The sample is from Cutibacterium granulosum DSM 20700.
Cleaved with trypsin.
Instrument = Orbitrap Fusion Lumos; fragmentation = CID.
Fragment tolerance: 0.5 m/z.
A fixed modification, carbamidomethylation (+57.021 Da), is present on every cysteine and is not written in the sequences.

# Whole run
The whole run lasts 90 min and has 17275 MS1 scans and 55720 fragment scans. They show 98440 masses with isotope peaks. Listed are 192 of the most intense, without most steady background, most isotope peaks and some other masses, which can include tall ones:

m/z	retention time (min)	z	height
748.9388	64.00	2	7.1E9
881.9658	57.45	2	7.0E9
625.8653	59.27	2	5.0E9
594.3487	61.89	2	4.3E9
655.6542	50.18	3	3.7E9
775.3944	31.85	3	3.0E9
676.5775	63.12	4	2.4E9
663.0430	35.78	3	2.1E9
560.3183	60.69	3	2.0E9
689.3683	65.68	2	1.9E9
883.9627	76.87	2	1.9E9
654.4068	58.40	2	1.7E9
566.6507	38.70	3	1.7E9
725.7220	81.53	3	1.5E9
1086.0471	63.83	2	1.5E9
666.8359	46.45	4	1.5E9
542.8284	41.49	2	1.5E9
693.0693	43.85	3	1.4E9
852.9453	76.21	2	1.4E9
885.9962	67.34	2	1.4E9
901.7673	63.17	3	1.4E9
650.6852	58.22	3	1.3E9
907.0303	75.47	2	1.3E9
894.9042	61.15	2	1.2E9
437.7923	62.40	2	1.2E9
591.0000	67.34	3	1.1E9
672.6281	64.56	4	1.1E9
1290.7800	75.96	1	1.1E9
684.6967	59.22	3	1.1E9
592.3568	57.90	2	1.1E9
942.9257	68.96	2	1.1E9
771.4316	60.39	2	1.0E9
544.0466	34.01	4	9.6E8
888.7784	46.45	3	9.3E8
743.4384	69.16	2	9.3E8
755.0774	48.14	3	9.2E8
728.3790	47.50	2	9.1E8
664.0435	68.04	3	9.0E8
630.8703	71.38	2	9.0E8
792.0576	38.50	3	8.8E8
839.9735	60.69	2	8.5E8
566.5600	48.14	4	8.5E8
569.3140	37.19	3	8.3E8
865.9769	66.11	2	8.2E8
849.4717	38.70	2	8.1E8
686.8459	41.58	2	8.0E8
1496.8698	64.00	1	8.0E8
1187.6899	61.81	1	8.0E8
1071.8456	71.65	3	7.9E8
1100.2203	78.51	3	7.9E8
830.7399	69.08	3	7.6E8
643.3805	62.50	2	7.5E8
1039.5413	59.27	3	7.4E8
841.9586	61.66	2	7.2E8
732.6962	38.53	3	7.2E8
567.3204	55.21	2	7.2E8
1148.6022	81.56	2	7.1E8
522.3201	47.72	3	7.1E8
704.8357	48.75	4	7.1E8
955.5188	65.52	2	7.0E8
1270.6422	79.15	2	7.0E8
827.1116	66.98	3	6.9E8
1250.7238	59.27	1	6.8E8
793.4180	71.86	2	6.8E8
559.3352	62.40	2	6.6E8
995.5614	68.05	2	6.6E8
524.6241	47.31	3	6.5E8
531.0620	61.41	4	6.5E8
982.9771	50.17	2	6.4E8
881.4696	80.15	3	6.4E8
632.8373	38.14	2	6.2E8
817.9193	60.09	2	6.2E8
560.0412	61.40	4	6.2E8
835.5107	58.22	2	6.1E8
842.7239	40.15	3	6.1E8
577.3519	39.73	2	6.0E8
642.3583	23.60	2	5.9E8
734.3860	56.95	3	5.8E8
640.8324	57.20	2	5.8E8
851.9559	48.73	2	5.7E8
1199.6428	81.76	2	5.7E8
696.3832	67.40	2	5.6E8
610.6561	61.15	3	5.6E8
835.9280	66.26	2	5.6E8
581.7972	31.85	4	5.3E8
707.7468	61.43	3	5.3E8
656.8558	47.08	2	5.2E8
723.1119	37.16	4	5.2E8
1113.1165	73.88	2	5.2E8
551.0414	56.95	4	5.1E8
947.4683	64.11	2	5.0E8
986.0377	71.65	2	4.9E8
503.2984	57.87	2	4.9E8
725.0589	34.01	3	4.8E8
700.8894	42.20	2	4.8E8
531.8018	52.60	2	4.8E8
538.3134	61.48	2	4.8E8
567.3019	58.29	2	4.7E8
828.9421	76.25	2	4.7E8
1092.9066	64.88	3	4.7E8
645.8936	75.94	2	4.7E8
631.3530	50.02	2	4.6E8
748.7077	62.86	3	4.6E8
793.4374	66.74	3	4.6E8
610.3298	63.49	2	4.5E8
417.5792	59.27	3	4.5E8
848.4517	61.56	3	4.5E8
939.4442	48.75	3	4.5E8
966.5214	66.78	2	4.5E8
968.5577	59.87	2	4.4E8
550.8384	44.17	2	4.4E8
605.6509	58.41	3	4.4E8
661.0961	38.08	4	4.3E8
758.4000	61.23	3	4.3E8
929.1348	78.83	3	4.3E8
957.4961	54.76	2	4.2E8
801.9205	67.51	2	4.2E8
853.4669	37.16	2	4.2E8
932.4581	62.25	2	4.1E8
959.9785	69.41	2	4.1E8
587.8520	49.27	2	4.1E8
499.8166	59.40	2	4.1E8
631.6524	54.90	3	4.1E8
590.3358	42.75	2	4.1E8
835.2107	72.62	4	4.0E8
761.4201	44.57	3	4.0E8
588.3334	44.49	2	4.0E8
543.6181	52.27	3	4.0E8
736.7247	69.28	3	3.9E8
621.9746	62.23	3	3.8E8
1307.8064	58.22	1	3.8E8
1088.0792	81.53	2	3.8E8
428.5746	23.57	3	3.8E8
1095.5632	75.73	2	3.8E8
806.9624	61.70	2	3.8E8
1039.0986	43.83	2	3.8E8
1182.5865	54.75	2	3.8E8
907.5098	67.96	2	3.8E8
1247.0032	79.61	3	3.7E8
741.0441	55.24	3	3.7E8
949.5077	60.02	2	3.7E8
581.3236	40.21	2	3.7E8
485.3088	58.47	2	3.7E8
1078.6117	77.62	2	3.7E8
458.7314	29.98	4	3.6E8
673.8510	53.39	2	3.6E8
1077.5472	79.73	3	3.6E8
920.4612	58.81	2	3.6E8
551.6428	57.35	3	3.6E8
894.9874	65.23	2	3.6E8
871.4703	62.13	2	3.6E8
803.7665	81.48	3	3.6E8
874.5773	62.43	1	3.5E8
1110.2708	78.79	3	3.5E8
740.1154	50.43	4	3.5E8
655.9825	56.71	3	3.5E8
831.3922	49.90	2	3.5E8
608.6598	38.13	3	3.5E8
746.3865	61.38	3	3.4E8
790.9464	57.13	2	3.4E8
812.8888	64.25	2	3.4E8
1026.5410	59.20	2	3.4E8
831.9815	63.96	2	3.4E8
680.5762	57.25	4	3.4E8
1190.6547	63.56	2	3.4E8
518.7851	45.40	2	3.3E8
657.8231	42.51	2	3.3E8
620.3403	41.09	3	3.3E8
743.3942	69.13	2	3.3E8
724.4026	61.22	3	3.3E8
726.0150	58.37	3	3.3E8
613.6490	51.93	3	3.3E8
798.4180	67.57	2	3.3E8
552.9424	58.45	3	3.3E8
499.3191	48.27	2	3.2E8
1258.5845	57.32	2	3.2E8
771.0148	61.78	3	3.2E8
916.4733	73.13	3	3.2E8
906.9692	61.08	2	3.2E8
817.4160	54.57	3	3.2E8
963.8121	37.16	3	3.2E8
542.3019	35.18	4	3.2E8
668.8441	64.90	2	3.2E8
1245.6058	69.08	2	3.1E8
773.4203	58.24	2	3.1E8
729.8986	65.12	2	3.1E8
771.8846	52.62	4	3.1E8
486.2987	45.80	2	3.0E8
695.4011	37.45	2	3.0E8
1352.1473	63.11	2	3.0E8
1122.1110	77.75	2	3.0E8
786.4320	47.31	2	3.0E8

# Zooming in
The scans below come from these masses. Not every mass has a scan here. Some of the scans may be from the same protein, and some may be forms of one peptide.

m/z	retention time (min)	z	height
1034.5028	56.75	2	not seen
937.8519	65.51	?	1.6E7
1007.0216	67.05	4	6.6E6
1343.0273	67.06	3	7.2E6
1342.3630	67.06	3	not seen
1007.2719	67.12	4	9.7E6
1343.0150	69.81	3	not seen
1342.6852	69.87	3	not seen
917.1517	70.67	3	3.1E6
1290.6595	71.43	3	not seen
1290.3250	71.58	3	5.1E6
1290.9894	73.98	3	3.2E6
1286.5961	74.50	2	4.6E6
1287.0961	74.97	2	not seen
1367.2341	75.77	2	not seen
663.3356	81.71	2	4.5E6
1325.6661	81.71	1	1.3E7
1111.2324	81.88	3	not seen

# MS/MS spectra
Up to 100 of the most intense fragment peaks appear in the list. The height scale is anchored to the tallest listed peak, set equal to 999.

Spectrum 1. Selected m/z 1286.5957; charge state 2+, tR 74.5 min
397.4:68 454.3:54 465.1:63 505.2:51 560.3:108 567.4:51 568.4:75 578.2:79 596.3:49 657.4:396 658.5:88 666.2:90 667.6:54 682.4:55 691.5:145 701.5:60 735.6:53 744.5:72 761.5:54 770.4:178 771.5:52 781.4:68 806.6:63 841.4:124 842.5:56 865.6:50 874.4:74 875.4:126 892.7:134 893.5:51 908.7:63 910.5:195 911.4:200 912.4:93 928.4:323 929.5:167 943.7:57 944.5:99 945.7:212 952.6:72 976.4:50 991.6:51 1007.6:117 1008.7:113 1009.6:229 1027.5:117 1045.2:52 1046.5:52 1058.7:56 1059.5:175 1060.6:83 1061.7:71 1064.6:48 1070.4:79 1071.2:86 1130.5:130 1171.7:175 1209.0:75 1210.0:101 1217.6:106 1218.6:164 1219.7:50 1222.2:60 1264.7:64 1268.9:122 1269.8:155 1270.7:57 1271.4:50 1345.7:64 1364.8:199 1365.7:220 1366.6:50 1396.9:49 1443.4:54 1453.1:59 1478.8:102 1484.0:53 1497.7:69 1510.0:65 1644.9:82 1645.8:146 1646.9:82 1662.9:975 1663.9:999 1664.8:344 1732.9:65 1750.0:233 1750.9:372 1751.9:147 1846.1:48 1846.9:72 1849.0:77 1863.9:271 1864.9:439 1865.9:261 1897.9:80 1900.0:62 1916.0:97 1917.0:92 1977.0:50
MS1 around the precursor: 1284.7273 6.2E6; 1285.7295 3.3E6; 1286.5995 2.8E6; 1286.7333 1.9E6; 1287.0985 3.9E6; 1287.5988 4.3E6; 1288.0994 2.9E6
Peak identities:
ion	m/z
y5	657.4
y6	770.4
y7	841.4
y8	928.4
y9	1059.5
y10	1130.5
y11	1217.6
y12	1364.8
y16	1662.9
y17	1750.0
y17++	875.4
y18	1863.9
y19	1977.0
b5	596.3
b8	910.5
b9	1007.6
b10	1064.6
b16	1644.9
b19	1916.0
y8-NH3	911.4
y16-NH3	1645.8
y17-NH3	1732.9
y18-NH3	1846.9
b5-H2O	578.2
b6-H2O	691.5
b7-NH3	806.6
b8-H2O	892.7
b10-H2O	1046.5
b19-H2O	1897.9
a5	568.4
y5 13C	658.5
y6 13C	771.5
y7 13C	842.5
y8-NH3 13C	912.4
y8 13C	929.5
y9 13C	1060.6
y16-NH3 13C	1646.9
y16 13C	1663.9
b19 13C	1917.0
Call: TISMYINSPGGSFSAMSAIYDTMK (prob. 0.99)
From: ATP-dependent Clp protease proteolytic subunit (clpP, U1F3J3)

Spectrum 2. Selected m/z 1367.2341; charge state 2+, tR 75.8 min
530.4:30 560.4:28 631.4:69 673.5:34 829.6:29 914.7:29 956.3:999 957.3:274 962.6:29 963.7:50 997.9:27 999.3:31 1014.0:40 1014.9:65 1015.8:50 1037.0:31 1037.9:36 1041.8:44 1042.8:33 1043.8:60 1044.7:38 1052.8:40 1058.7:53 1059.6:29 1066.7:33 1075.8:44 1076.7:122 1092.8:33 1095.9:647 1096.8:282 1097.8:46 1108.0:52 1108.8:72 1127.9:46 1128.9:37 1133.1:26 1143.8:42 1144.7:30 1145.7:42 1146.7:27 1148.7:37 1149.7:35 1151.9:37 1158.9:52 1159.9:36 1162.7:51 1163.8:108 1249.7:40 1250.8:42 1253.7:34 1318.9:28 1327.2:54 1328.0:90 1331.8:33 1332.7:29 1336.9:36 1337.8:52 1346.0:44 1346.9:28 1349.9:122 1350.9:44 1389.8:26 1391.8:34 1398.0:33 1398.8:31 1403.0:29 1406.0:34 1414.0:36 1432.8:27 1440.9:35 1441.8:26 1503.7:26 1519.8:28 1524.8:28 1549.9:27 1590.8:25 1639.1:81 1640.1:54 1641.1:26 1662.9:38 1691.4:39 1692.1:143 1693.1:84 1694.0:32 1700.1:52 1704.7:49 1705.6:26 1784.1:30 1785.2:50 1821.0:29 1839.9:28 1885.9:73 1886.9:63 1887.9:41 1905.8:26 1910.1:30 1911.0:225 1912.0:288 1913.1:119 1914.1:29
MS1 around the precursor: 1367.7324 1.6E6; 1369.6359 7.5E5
Peak identities:
ion	m/z
y6	560.4
y10	914.7
y13	1143.8
b5	631.4
b9	1058.7
b11	1331.8
b13	1519.8
b14	1590.8
b9 13C	1059.6
y13 13C	1144.7
b11 13C	1332.7
Call: YVRPDVQTVCLGMAASAAAVLLAAGTK (prob. 0.90)
From: ATP-dependent Clp protease proteolytic subunit (clpP, U1F3J3)

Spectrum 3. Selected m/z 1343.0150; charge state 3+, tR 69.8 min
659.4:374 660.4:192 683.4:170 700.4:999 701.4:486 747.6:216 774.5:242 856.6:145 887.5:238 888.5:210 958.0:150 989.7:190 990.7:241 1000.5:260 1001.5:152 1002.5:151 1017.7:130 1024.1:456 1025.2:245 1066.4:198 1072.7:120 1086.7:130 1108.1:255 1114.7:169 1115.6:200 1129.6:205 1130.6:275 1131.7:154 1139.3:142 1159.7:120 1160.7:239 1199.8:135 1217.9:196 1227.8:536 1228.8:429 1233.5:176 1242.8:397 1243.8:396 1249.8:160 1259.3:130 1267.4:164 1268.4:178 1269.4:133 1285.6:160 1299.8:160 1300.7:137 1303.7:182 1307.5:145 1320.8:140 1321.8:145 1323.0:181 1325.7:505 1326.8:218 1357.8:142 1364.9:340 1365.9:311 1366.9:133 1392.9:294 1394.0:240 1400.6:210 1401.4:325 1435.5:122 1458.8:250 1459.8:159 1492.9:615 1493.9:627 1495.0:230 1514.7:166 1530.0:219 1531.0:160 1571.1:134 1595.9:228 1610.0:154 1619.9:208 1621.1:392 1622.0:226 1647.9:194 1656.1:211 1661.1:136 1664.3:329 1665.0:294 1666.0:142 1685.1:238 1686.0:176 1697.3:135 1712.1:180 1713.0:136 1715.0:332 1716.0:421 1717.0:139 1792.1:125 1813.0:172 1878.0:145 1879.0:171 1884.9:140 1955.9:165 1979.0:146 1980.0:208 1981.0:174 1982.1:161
Peak identities:
ion	m/z
y5	659.4
y6	774.5
y7	887.5
y8	1000.5
y9	1129.6
y10	1242.8
y11	1357.8
y12	1458.8
y13	1530.0
y15	1716.0
y16	1879.0
y17	1980.0
y17++	990.7
y23++	1268.4
y29++	1621.1
y30++	1664.3
b6	700.4
b10	1114.7
b11	1227.8
b12	1364.9
b13	1492.9
b15	1661.1
b16	1792.1
b23++	1249.8
b29++	1571.1
b31++	1685.1
a10	1086.7
a11	1199.8
y5 13C	660.4
b6 13C	701.4
b11 13C	1228.8
b12 13C	1365.9
y12 13C	1459.8
b13 13C	1493.9
y13 13C	1531.0
y15 13C	1717.0
y17 13C	1981.0
Call: RFALPN(+0.98)STILIHQPAMGQATYGQ(+0.98)ATDIEILDNEIQR (prob. 0.50); or RFALPN(+0.98)STILIHQ(+0.98)PAMGQATYGQATDIEILDNEIQR (prob. 0.35); or RFALPN(+0.98)STILIHQPAMGQ(+0.98)ATYGQATDIEILDNEIQR (prob. 0.10)
The doubt is over which residue is modified.
From: ATP-dependent Clp protease proteolytic subunit (clpP, U1F3J3)

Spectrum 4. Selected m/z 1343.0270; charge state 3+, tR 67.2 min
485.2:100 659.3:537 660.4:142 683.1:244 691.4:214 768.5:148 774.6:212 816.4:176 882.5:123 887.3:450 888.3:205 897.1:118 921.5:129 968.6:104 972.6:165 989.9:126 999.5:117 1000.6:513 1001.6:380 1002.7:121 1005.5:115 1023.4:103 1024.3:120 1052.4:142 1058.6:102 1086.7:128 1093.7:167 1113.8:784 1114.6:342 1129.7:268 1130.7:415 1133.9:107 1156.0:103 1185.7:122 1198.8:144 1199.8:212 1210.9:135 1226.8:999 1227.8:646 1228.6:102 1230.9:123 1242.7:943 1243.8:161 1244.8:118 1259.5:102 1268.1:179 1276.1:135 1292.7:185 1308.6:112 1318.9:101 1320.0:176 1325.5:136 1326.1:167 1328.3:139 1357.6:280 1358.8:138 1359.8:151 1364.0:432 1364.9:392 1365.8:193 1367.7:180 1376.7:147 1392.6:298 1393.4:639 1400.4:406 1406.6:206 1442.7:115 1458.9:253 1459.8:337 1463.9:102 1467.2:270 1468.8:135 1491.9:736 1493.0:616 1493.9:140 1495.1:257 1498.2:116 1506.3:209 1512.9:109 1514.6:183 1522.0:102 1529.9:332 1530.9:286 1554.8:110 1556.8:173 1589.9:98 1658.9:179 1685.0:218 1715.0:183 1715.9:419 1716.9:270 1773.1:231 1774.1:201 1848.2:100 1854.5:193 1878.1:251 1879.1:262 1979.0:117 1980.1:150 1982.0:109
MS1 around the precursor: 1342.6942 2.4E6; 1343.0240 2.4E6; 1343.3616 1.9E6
Peak identities:
ion	m/z
y5	659.3
y7	887.3
y8	1000.6
y9	1129.7
y10	1242.7
y12	1458.9
y13	1529.9
y15	1715.0
y17	1979.0
y25++	1400.4
b12++	683.1
b14	1589.9
y5 13C	660.4
y7 13C	888.3
y10 13C	1243.8
y13 13C	1530.9
y17 13C	1980.1
Call: RFALPN(+0.98)STILIHQPAMGQATYGQATDIEILDNEIQR at M+1 (prob. 0.60); or RFALPNSTILIHQPAMGQATYGQATDIEILDN(+0.98)EIQR at M+1 (prob. 0.20); or RFALPNSTILIHQPAMGQATYGQATDIEILDNEIQR at M+2 (prob. 0.05)
The extra dalton could be deamidation or an isotope peak.
From: ATP-dependent Clp protease proteolytic subunit (clpP, U1F3J3)

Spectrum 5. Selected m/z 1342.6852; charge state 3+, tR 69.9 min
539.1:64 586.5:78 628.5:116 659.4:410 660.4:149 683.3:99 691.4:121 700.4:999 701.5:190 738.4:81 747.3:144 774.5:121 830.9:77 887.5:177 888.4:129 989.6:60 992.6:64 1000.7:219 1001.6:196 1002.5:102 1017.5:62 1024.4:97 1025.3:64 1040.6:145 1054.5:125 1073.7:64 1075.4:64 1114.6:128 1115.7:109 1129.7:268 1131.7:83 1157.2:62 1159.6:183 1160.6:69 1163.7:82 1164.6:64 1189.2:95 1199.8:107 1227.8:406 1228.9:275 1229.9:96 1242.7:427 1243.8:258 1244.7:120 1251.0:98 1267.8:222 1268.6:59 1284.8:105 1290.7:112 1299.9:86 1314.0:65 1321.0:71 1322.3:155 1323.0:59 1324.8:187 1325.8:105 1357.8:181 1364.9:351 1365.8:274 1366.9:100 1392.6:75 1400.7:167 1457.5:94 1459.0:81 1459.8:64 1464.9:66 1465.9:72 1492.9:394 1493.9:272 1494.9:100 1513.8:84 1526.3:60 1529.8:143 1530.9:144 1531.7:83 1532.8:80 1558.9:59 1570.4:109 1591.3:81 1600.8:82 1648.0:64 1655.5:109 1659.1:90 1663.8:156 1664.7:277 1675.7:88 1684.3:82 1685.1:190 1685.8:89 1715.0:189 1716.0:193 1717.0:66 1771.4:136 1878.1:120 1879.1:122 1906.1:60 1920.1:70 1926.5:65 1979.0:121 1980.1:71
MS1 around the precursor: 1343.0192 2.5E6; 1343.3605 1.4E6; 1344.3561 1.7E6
Peak identities:
ion	m/z
y5	659.4
y6	774.5
y7	887.5
y8	1000.7
y9	1129.7
y10	1242.7
y11	1357.8
y12	1459.0
y13	1529.8
y15	1715.0
y16	1878.1
y17	1979.0
y23++	1267.8
b6	700.4
b10	1114.6
b11	1227.8
b12	1364.9
b13	1492.9
b20++	1075.4
b26++	1392.6
y24-H2O++	1323.0
b31-H2O++	1675.7
a11	1199.8
a13	1464.9
b24++ or b35+++	1284.8
y5 13C	660.4
b6 13C	701.5
b10 13C	1115.7
b11 13C	1228.9
y10 13C	1243.8
b12 13C	1365.8
y12 13C	1459.8
b13 13C	1493.9
y13 13C	1530.9
y15 13C	1716.0
y16 13C	1879.1
y17 13C	1980.1
Call: RFALPN(+0.98)STILIHQPAMGQATYGQATDIEILDNEIQR (prob. 0.95)
From: ATP-dependent Clp protease proteolytic subunit (clpP, U1F3J3)

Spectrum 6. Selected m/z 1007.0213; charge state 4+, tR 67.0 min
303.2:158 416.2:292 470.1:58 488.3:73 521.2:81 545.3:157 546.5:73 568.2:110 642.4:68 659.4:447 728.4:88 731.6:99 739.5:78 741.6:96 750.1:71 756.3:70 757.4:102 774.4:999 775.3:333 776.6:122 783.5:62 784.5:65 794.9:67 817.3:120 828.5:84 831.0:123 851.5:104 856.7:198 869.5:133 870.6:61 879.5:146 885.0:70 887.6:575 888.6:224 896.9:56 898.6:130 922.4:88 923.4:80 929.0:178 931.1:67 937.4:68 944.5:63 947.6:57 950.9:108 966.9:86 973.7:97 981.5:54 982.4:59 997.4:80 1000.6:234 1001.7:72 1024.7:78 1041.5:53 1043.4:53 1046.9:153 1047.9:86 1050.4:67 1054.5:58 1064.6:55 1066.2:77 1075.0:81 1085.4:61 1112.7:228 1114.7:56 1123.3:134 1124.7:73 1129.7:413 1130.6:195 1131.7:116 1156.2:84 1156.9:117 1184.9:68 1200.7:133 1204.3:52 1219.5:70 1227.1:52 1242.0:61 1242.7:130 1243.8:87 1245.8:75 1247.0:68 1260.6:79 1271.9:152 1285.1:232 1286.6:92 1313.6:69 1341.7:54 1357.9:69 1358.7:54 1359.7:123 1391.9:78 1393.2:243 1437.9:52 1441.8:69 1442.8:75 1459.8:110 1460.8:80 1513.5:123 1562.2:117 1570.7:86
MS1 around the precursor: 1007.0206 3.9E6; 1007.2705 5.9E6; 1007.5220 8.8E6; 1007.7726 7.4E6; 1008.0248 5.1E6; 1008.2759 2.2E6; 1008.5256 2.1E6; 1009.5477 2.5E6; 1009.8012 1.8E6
Relative to scan 5, this peptide measures about 0.98 Da lighter. The peaks in common include that scan's y5, y6, y9, y10 and y11.
Peak identities:
ion	m/z
y2	303.2
y3	416.2
y4	545.3
y5	659.4
y6	774.4
y9	1129.7
y10	1242.7
y11	1357.9
b4	488.3
b21++	1156.2
b22++	1184.9
b24+++	856.7
b31+++	1123.3
y5-NH3	642.4
y6-NH3	757.4
y9-NH3	1112.7
y12-NH3	1441.8
b8-H2O or y7-H2O	869.5
y7 or b8	887.6
y8 or b9	1000.6
y27++ or b28++	1513.5
y6 13C	775.3
y9 13C	1130.6
y10 13C	1243.8
y12-NH3 13C	1442.8
Call: RFALPNSTILIHQPAMGQATYGQATDIEILDNEIQR (prob. 0.99)
From: ATP-dependent Clp protease proteolytic subunit (clpP, U1F3J3)

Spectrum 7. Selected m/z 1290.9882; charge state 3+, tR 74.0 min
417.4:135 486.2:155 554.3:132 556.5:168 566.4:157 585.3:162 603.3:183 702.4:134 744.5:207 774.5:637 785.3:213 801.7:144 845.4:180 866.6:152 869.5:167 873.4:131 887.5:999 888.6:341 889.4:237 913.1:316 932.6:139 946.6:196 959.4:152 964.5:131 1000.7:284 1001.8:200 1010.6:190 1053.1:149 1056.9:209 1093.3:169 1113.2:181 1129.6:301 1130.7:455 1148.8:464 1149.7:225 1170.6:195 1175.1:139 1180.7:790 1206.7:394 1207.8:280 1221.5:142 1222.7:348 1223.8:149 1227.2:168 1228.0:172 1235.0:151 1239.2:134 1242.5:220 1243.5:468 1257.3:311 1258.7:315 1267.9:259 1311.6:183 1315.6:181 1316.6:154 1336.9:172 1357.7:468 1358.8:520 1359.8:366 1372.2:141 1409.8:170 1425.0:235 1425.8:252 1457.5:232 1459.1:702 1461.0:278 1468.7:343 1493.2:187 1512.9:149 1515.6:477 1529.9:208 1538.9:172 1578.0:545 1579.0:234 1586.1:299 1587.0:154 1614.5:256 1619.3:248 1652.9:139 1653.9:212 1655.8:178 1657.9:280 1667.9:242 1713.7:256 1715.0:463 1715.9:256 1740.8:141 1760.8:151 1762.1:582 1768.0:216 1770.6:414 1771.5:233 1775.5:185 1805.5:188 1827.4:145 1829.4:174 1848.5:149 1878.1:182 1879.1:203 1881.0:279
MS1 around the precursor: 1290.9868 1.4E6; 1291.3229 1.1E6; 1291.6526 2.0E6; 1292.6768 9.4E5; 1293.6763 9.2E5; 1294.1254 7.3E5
Peak identities:
ion	m/z
y6	774.5
y7	887.5
y8	1000.7
y9	1129.6
y11	1357.7
y13	1529.9
y14	1657.9
y15	1715.0
y16	1878.1
y23++	1267.9
y26++	1457.5
y32+++	1180.7
b12	1336.9
b18++	946.6
b23++	1206.7
b24++	1257.3
b34++	1848.5
b33-H2O++	1775.5
y7 13C	888.6
y8 13C	1001.8
y15 13C	1715.9
y16 13C	1879.1
Call: FALPNSTILIHQ(+0.98)PAMGQATYGQATDIEILDNEIQR at M+1 (prob. 0.80)
From: ATP-dependent Clp protease proteolytic subunit (clpP, U1F3J3), if the peptide is right

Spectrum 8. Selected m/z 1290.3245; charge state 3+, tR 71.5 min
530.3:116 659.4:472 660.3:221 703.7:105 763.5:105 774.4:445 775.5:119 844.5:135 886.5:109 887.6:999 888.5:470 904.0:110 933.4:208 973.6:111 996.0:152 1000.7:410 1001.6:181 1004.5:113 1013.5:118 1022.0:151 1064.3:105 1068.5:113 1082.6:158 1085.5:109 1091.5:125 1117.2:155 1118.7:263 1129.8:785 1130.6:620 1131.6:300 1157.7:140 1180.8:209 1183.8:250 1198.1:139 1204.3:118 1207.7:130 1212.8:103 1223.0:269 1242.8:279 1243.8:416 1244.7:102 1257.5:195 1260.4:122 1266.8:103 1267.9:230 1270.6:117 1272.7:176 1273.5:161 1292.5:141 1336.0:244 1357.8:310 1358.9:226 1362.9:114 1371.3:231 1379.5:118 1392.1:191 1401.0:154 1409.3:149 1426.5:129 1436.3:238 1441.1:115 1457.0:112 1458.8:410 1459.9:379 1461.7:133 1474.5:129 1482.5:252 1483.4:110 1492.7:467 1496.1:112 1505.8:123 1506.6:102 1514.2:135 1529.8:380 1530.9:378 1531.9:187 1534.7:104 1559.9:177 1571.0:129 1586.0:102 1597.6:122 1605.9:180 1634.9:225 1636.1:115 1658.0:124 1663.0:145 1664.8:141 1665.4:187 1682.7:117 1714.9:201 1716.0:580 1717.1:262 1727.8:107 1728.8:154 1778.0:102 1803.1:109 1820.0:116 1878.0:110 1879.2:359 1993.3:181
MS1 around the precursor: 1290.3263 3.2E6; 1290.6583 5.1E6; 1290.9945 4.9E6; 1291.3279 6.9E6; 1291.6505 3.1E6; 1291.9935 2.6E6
Relative to scan 6, the neutral mass is about 156.10 Da lighter. The peaks in common include that scan's y5, y6, y9, y10 and y11.
Peak identities:
ion	m/z
y5	659.4
y6	774.4
y7	887.6
y8	1000.7
y9	1129.8
y10	1242.8
y11	1357.8
y12	1458.8
y13	1529.8
y14	1658.0
y15	1714.9
y16	1878.0
y21++	1183.8
y23++	1267.9
y26++	1457.0
b8	844.5
b11	1207.7
b12	1336.0
b15	1634.9
b17	1820.0
b30++	1605.9
b31++	1663.0
b32++	1727.8
b27-H2O++	1426.5
y5 13C	660.3
y6 13C	775.5
y7 13C	888.5
y8 13C	1001.6
y9 13C	1130.6
y11 13C	1358.9
y12 13C	1459.9
y13 13C	1530.9
Call: FALPNSTILIHQPAMGQATYGQATDIEILDNEIQR (prob. 0.99)
From: ATP-dependent Clp protease proteolytic subunit (clpP, U1F3J3)

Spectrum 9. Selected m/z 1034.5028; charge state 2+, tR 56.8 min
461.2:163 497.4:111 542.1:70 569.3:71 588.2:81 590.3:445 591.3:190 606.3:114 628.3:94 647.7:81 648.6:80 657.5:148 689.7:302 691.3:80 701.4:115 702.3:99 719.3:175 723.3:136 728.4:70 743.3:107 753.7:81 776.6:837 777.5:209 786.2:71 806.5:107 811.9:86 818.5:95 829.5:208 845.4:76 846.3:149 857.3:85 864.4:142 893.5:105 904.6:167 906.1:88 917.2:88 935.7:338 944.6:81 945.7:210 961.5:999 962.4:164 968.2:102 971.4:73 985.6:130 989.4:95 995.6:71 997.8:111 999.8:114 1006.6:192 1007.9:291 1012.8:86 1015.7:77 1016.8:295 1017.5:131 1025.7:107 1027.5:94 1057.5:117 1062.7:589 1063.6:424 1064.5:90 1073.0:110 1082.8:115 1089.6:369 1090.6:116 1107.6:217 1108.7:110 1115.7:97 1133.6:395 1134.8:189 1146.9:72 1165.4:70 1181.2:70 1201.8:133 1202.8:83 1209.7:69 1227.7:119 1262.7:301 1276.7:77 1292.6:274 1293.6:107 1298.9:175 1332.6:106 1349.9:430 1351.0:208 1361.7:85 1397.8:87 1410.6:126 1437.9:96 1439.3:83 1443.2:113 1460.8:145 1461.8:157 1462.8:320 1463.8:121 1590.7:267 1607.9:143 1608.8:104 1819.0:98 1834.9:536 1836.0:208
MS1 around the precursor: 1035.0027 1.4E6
Peak identities:
ion	m/z
y4	461.2
y5	590.3
y6	689.7
y7	776.6
y8	904.6
y9	961.5
y10	1062.7
y11	1133.6
y12	1262.7
y13	1349.9
y14	1462.8
b5	606.3
b6	719.3
b7	806.5
b8	935.7
b9	1006.6
b10	1107.6
b12	1292.6
b15	1607.9
b17	1834.9
b5-H2O	588.2
b6-H2O	701.4
b10-H2O	1089.6
b13-H2O	1361.7
b14-H2O	1460.8
b14-NH3	1461.8
b15-NH3	1590.7
a6	691.3
precursor-H2O++	1025.7
y5 13C	591.3
y7 13C	777.5
y9 13C	962.4
y10 13C	1063.6
b10-H2O 13C	1090.6
b10 13C	1108.7
y11 13C	1134.8
b12 13C	1293.6
y13 13C	1351.0
y14 13C	1463.8
b15 13C	1608.8
b17 13C	1836.0
Call: LMETMLSEATGQSVEQVSK (prob. 0.99)
From: ATP-dependent Clp protease proteolytic subunit (clpP, U1F3J3)

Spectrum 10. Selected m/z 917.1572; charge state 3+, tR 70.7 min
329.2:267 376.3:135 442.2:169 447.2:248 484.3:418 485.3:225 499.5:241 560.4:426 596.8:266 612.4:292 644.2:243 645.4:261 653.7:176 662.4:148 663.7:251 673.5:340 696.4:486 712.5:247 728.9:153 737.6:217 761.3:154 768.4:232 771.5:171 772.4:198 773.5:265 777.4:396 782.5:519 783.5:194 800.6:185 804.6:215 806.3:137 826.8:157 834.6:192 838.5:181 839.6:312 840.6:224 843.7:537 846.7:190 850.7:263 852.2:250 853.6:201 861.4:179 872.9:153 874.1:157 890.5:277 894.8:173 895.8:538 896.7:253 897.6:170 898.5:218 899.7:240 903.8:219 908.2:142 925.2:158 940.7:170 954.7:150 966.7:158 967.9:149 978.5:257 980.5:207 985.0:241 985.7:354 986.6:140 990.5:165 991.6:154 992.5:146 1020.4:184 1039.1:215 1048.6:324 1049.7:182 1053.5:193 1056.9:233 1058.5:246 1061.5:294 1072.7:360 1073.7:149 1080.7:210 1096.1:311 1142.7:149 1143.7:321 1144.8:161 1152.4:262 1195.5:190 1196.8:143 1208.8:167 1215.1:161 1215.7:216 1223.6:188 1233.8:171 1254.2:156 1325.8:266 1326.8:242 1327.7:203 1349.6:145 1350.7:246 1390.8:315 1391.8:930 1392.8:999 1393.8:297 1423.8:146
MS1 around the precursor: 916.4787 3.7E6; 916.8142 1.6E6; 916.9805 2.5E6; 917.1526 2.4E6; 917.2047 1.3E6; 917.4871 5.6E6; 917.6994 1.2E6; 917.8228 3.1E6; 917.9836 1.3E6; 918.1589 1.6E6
Against scan 2, this peptide measures about 16.00 Da heavier. Shared peaks include that scan's b9, y6 and y13.
Peak identities:
ion	m/z
y4	376.3
y5	447.2
y6	560.4
y7	673.5
y8	772.4
y9	843.7
y11	985.7
y12	1072.7
y13	1143.7
y18++	846.7
y19++	895.8
b9	1058.5
b13++	768.4
b15++	839.6
b20++	1039.1
y11 13C	986.6
y12 13C	1073.7
y13 13C	1144.8
Call: YVRPDVQTVCLGM(+15.99)AASAAAVLLAAGTK (prob. 0.90)
From: ATP-dependent Clp protease proteolytic subunit (clpP, U1F3J3)

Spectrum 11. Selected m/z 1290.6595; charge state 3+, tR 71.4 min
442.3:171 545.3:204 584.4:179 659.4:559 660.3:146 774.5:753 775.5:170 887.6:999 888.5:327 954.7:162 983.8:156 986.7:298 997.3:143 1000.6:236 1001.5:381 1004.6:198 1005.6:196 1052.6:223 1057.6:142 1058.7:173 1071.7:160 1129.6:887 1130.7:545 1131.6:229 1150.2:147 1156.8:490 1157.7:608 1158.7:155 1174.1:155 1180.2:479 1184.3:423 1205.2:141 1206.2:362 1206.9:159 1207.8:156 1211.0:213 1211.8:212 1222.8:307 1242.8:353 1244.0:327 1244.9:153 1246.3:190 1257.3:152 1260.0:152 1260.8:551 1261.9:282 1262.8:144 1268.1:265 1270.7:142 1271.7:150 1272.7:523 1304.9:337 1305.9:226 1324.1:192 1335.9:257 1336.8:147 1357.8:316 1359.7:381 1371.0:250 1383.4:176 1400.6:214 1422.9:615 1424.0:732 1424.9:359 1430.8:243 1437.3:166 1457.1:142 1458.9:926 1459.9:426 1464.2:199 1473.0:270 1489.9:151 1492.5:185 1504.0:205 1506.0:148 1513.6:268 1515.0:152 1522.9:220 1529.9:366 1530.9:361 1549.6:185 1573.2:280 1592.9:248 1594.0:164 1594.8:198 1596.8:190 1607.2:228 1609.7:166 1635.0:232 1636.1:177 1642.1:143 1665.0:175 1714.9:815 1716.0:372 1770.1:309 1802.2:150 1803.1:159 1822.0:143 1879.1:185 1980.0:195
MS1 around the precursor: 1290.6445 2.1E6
Peak identities:
ion	m/z
y4	545.3
y5	659.4
y6	774.5
y7	887.6
y8	1000.6
y9	1129.6
y10	1242.8
y11	1357.8
y12	1458.9
y13	1529.9
y16	1879.1
y17	1980.0
y21++	1184.3
y23++	1268.1
y32++	1770.1
b12	1335.9
b14	1504.0
b15	1635.0
b23++	1206.9
b24++	1257.3
b28++	1492.5
y5 13C	660.3
y6 13C	775.5
y7 13C	888.5
y9 13C	1130.7
y10 13C	1244.0
b12 13C	1336.8
y12 13C	1459.9
y13 13C	1530.9
b15 13C	1636.1
Call: FALPNSTILIHQPAMGQATYGQ(+0.98)ATDIEILDNEIQR (prob. 0.45); or FALPNSTILIHQPAMGQ(+0.98)ATYGQATDIEILDNEIQR (prob. 0.35); or FALPNSTILIHQPAMGQATYGQATDIEILDNEIQR at M+1 (prob. 0.05)
The extra dalton could be deamidation or an isotope peak.
From: ATP-dependent Clp protease proteolytic subunit (clpP, U1F3J3)

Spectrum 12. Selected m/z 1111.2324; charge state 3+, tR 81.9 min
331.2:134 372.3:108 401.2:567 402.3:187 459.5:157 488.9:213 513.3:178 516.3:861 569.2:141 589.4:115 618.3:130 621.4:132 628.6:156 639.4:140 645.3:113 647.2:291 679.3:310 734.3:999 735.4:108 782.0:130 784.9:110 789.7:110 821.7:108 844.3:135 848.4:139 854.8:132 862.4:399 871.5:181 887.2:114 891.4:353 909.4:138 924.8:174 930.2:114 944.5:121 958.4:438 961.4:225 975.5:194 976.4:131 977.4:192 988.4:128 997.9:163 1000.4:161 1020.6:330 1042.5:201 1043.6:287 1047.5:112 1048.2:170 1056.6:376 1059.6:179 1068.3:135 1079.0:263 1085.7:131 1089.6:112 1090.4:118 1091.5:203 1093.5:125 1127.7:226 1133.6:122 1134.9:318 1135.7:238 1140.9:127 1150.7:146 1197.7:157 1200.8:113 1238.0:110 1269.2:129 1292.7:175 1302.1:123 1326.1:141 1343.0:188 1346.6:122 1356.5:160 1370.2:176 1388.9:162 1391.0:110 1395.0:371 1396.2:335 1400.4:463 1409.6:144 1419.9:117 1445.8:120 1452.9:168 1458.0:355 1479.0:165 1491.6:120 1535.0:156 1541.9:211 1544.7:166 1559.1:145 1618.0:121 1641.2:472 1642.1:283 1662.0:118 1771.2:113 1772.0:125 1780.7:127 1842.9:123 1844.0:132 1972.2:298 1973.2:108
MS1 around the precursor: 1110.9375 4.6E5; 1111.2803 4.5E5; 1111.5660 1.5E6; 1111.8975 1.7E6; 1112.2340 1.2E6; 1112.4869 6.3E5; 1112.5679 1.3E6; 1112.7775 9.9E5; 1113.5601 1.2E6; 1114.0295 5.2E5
Peak identities:
ion	m/z
y3	401.2
y4	516.3
y5	647.2
y6	734.3
y7	862.4
y8	975.5
y17++	988.4
y25++	1395.0
b15	1541.9
b18	1842.9
y8-NH3	958.4
y3 13C	402.3
y6 13C	735.4
y8 13C	976.4
b18 13C	1844.0
Call: IIFLGTPVTDDIANAVMAQLLCLQSMDPER (prob. 0.90)
From: ATP-dependent Clp protease proteolytic subunit (clpP, U1F3J3)

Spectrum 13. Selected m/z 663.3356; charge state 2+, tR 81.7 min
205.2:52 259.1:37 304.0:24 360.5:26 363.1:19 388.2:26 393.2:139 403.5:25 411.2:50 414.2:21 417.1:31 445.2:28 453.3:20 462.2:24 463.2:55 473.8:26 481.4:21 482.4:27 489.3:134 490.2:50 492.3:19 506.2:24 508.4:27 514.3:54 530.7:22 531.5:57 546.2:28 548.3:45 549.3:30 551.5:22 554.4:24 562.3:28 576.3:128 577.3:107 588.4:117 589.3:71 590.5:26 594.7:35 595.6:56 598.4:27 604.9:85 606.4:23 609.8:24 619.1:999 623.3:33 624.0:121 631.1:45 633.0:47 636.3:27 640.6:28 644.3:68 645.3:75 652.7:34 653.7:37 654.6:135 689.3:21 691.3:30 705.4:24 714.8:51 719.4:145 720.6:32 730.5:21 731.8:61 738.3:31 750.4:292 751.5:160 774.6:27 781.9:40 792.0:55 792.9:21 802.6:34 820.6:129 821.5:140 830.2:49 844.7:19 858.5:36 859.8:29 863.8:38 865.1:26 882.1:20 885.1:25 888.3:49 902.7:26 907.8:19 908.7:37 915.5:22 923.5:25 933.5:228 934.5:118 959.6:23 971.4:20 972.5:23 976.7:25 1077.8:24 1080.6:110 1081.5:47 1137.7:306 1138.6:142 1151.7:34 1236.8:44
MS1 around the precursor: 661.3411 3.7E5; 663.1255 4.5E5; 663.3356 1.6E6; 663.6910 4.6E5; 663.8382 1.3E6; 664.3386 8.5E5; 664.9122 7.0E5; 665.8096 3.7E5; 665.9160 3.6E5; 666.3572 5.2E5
Peak identities:
ion	m/z
y4	393.2
y7	750.4
b4	463.2
b5	576.3
b6	691.3
b7	820.6
b8	933.5
b9	1080.6
b10	1137.7
b11	1236.8
y5-NH3	489.3
b4-H2O	445.2
b8-H2O	915.5
a5	548.3
precursor-H2O++	654.6
y5-NH3 13C	490.2
y7 13C	751.5
b8 13C	934.5
b9 13C	1081.5
b10 13C	1138.6
Call: EYGLIDEIFGVA (prob. 0.99)
From: ATP-dependent Clp protease proteolytic subunit (clpP, U1F3J3)

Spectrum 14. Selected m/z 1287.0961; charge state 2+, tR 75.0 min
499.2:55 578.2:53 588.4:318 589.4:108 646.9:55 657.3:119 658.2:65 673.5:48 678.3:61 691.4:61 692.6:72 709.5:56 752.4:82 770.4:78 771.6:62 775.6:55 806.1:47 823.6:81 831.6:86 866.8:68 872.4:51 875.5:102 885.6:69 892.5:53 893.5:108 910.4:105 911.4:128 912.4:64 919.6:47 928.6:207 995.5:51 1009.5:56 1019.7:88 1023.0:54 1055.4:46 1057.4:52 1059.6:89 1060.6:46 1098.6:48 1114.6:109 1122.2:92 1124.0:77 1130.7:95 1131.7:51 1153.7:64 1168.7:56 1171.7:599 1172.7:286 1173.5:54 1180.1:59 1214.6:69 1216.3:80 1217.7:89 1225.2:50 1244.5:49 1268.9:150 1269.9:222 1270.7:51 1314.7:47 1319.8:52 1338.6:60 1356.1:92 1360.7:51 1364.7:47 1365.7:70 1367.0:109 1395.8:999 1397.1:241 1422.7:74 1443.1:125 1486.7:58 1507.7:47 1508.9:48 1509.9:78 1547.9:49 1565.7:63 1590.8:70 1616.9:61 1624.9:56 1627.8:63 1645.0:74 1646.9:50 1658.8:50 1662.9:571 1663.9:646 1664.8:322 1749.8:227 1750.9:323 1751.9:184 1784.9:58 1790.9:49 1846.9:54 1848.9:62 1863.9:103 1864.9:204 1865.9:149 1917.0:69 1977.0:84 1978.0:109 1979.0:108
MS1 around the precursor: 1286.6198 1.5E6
Peak identities:
ion	m/z
y5	657.3
y6	770.4
y8	928.6
y9	1059.6
y10	1130.7
y11	1217.7
y12	1364.7
y14	1508.9
y15	1565.7
y16	1662.9
y17	1749.8
y17++	875.5
y18	1863.9
y19	1977.0
b6	709.5
b7	823.6
b8	910.4
y6-H2O	752.4
y8-NH3	911.4
y15-H2O	1547.9
y18-NH3	1846.9
b6-H2O	691.4
b8-H2O	892.5
b8-NH3	893.5
b13-NH3	1338.6
b16-NH3	1627.8
b18-H2O	1784.9
a16	1616.9
y5 13C	658.2
y8-NH3 13C	912.4
y9 13C	1060.6
y10 13C	1131.7
y16 13C	1663.9
y19 13C	1978.0
Call: TISMYINSPGGSFSAMSAIYDTMK at M+1 (prob. 0.95)
From: ATP-dependent Clp protease proteolytic subunit (clpP, U1F3J3)

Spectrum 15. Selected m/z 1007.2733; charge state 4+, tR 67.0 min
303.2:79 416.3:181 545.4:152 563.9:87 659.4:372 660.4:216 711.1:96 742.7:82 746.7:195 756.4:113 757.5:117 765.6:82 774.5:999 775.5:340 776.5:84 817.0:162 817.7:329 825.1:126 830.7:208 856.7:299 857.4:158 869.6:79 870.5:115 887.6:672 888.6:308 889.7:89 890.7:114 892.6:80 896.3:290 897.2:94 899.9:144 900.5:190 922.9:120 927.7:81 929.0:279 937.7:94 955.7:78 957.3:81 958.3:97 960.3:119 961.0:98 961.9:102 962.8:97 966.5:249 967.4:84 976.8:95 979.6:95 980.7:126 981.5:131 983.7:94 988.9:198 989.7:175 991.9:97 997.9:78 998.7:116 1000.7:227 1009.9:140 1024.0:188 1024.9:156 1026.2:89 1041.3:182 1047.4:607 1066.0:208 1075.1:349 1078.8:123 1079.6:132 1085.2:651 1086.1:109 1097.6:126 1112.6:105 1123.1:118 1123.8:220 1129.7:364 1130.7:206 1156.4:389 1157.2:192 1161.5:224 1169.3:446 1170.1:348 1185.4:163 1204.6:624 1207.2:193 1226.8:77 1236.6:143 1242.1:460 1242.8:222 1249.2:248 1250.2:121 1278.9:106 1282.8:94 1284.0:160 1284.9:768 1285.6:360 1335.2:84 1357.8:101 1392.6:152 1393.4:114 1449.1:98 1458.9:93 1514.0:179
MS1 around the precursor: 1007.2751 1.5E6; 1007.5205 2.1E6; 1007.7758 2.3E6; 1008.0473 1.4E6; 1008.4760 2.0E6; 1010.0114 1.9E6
The same neutral mass as scan 5, in a different charge state, but 3 min earlier. Recurring here: scan 5's y5, y6, y7, y8, y9, y10, y11 and y12.
Peak identities:
ion	m/z
y2	303.2
y3	416.3
y4	545.4
y5	659.4
y6	774.5
y7	887.6
y8	1000.7
y9	1129.7
y10	1242.8
y11	1357.8
y12	1458.9
b20++	1075.1
b21++	1156.4
b22++	1185.4
b23++	1249.2
b24++	1284.9
b25++	1335.2
b28++	1514.0
b30+++	1085.2
b33+++	1204.6
y6-H2O	756.4
y6-NH3	757.5
y7-H2O	869.6
b8-H2O or y7-NH3	870.5
b9-H2O or y8-NH3	983.7
y6 13C	775.5
y9 13C	1130.7
Call: RFALPN(+0.98)STILIHQPAMGQATYGQATDIEILDNEIQR (prob. 0.75); or RFALPNSTILIHQ(+0.98)PAMGQATYGQATDIEILDNEIQR (prob. 0.10)
The doubt is over which residue is modified.
From: ATP-dependent Clp protease proteolytic subunit (clpP, U1F3J3), if the peptide is right

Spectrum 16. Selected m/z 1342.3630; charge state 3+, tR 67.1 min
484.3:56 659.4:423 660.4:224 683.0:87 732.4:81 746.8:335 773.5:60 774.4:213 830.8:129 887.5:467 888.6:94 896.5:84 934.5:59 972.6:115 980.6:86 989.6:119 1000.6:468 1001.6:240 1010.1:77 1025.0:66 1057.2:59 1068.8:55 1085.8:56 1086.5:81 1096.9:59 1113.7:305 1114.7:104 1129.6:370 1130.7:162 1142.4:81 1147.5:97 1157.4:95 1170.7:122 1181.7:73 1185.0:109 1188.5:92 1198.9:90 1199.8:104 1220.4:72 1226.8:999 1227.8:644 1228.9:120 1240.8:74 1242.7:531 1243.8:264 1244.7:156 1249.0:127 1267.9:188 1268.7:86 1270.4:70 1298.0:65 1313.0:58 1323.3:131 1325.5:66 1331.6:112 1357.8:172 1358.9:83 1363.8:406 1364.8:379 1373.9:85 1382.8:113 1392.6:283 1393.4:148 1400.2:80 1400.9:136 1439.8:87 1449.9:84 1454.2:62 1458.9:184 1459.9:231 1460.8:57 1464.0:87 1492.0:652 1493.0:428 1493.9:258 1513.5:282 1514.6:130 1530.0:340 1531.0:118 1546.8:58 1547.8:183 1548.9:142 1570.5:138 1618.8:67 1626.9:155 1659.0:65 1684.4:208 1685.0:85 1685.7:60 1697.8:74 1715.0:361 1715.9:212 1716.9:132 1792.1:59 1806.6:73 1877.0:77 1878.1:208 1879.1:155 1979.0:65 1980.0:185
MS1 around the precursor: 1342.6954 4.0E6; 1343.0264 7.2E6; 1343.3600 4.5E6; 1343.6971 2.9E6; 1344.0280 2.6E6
Same neutral mass as scan 6, in a different charge state and at about the same time. The peaks in common include scan 6's b22++, y5, y6, y9, y10 and y11.
Peak identities:
ion	m/z
y5	659.4
y6	774.4
y9	1129.6
y10	1242.7
y11	1357.8
y12	1458.9
y13	1530.0
y15	1715.0
y16	1878.1
y17	1979.0
y23++	1267.9
y24++	1331.6
y25++	1400.2
b10	1113.7
b11	1226.8
b12	1363.8
b13	1492.0
b13++	746.8
b15++	830.8
b22++	1185.0
b23++	1249.0
b26++	1392.6
b31++	1684.4
y15-NH3	1697.8
b27-H2O++	1439.8
a9	972.6
y7 or b8	887.5
y8 or b9	1000.6
y27++ or b28++	1513.5
y5 13C	660.4
b10 13C	1114.7
y9 13C	1130.7
b11 13C	1227.8
y10 13C	1243.8
y11 13C	1358.9
b12 13C	1364.8
b13 13C	1493.0
y13 13C	1531.0
y15 13C	1715.9
y16 13C	1879.1
Call: RFALPNSTILIHQPAMGQATYGQATDIEILDNEIQR (prob. 0.99)
From: ATP-dependent Clp protease proteolytic subunit (clpP, U1F3J3)

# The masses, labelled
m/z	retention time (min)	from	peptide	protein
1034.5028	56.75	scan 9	LMETMLSEATGQSVEQVSK	clpP
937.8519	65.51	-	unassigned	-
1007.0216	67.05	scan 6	RFALPNSTILIHQPAMGQATYGQATDIEILDNEIQR	clpP
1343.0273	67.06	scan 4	RFALPN(+0.98)STILIHQPAMGQATYGQATDIEILDNEIQR at M+1 (uncertain)	clpP
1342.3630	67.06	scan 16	RFALPNSTILIHQPAMGQATYGQATDIEILDNEIQR	clpP
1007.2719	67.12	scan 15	RFALPN(+0.98)STILIHQPAMGQATYGQATDIEILDNEIQR (uncertain)	clpP, if the peptide is right
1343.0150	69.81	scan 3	RFALPN(+0.98)STILIHQPAMGQATYGQ(+0.98)ATDIEILDNEIQR (site uncertain)	clpP
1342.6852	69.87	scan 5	RFALPN(+0.98)STILIHQPAMGQATYGQATDIEILDNEIQR	clpP
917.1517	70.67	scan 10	YVRPDVQTVCLGM(+15.99)AASAAAVLLAAGTK	clpP
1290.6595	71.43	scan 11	FALPNSTILIHQPAMGQATYGQ(+0.98)ATDIEILDNEIQR (uncertain)	clpP
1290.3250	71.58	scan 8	FALPNSTILIHQPAMGQATYGQATDIEILDNEIQR	clpP
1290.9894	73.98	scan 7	FALPNSTILIHQ(+0.98)PAMGQATYGQATDIEILDNEIQR at M+1 (uncertain)	clpP, if the peptide is right
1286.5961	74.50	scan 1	TISMYINSPGGSFSAMSAIYDTMK	clpP
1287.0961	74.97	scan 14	TISMYINSPGGSFSAMSAIYDTMK at M+1	clpP
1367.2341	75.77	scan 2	YVRPDVQTVCLGMAASAAAVLLAAGTK	clpP
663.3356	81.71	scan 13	EYGLIDEIFGVA	clpP
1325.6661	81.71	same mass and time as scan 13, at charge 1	EYGLIDEIFGVA	clpP
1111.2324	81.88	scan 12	IIFLGTPVTDDIANAVMAQLLCLQSMDPER	clpP

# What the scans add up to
- Scans 1, 2, 3, 4, 5, 6, 8, 9, 10, 11, 12, 13, 14 and 16: 7 peptides of ATP-dependent Clp protease proteolytic subunit (clpP, U1F3J3). These scans cover residues 64-144, 147-182, 186-204 and 219-230 of its 230 residues. Scans 7 and 15 may belong here too.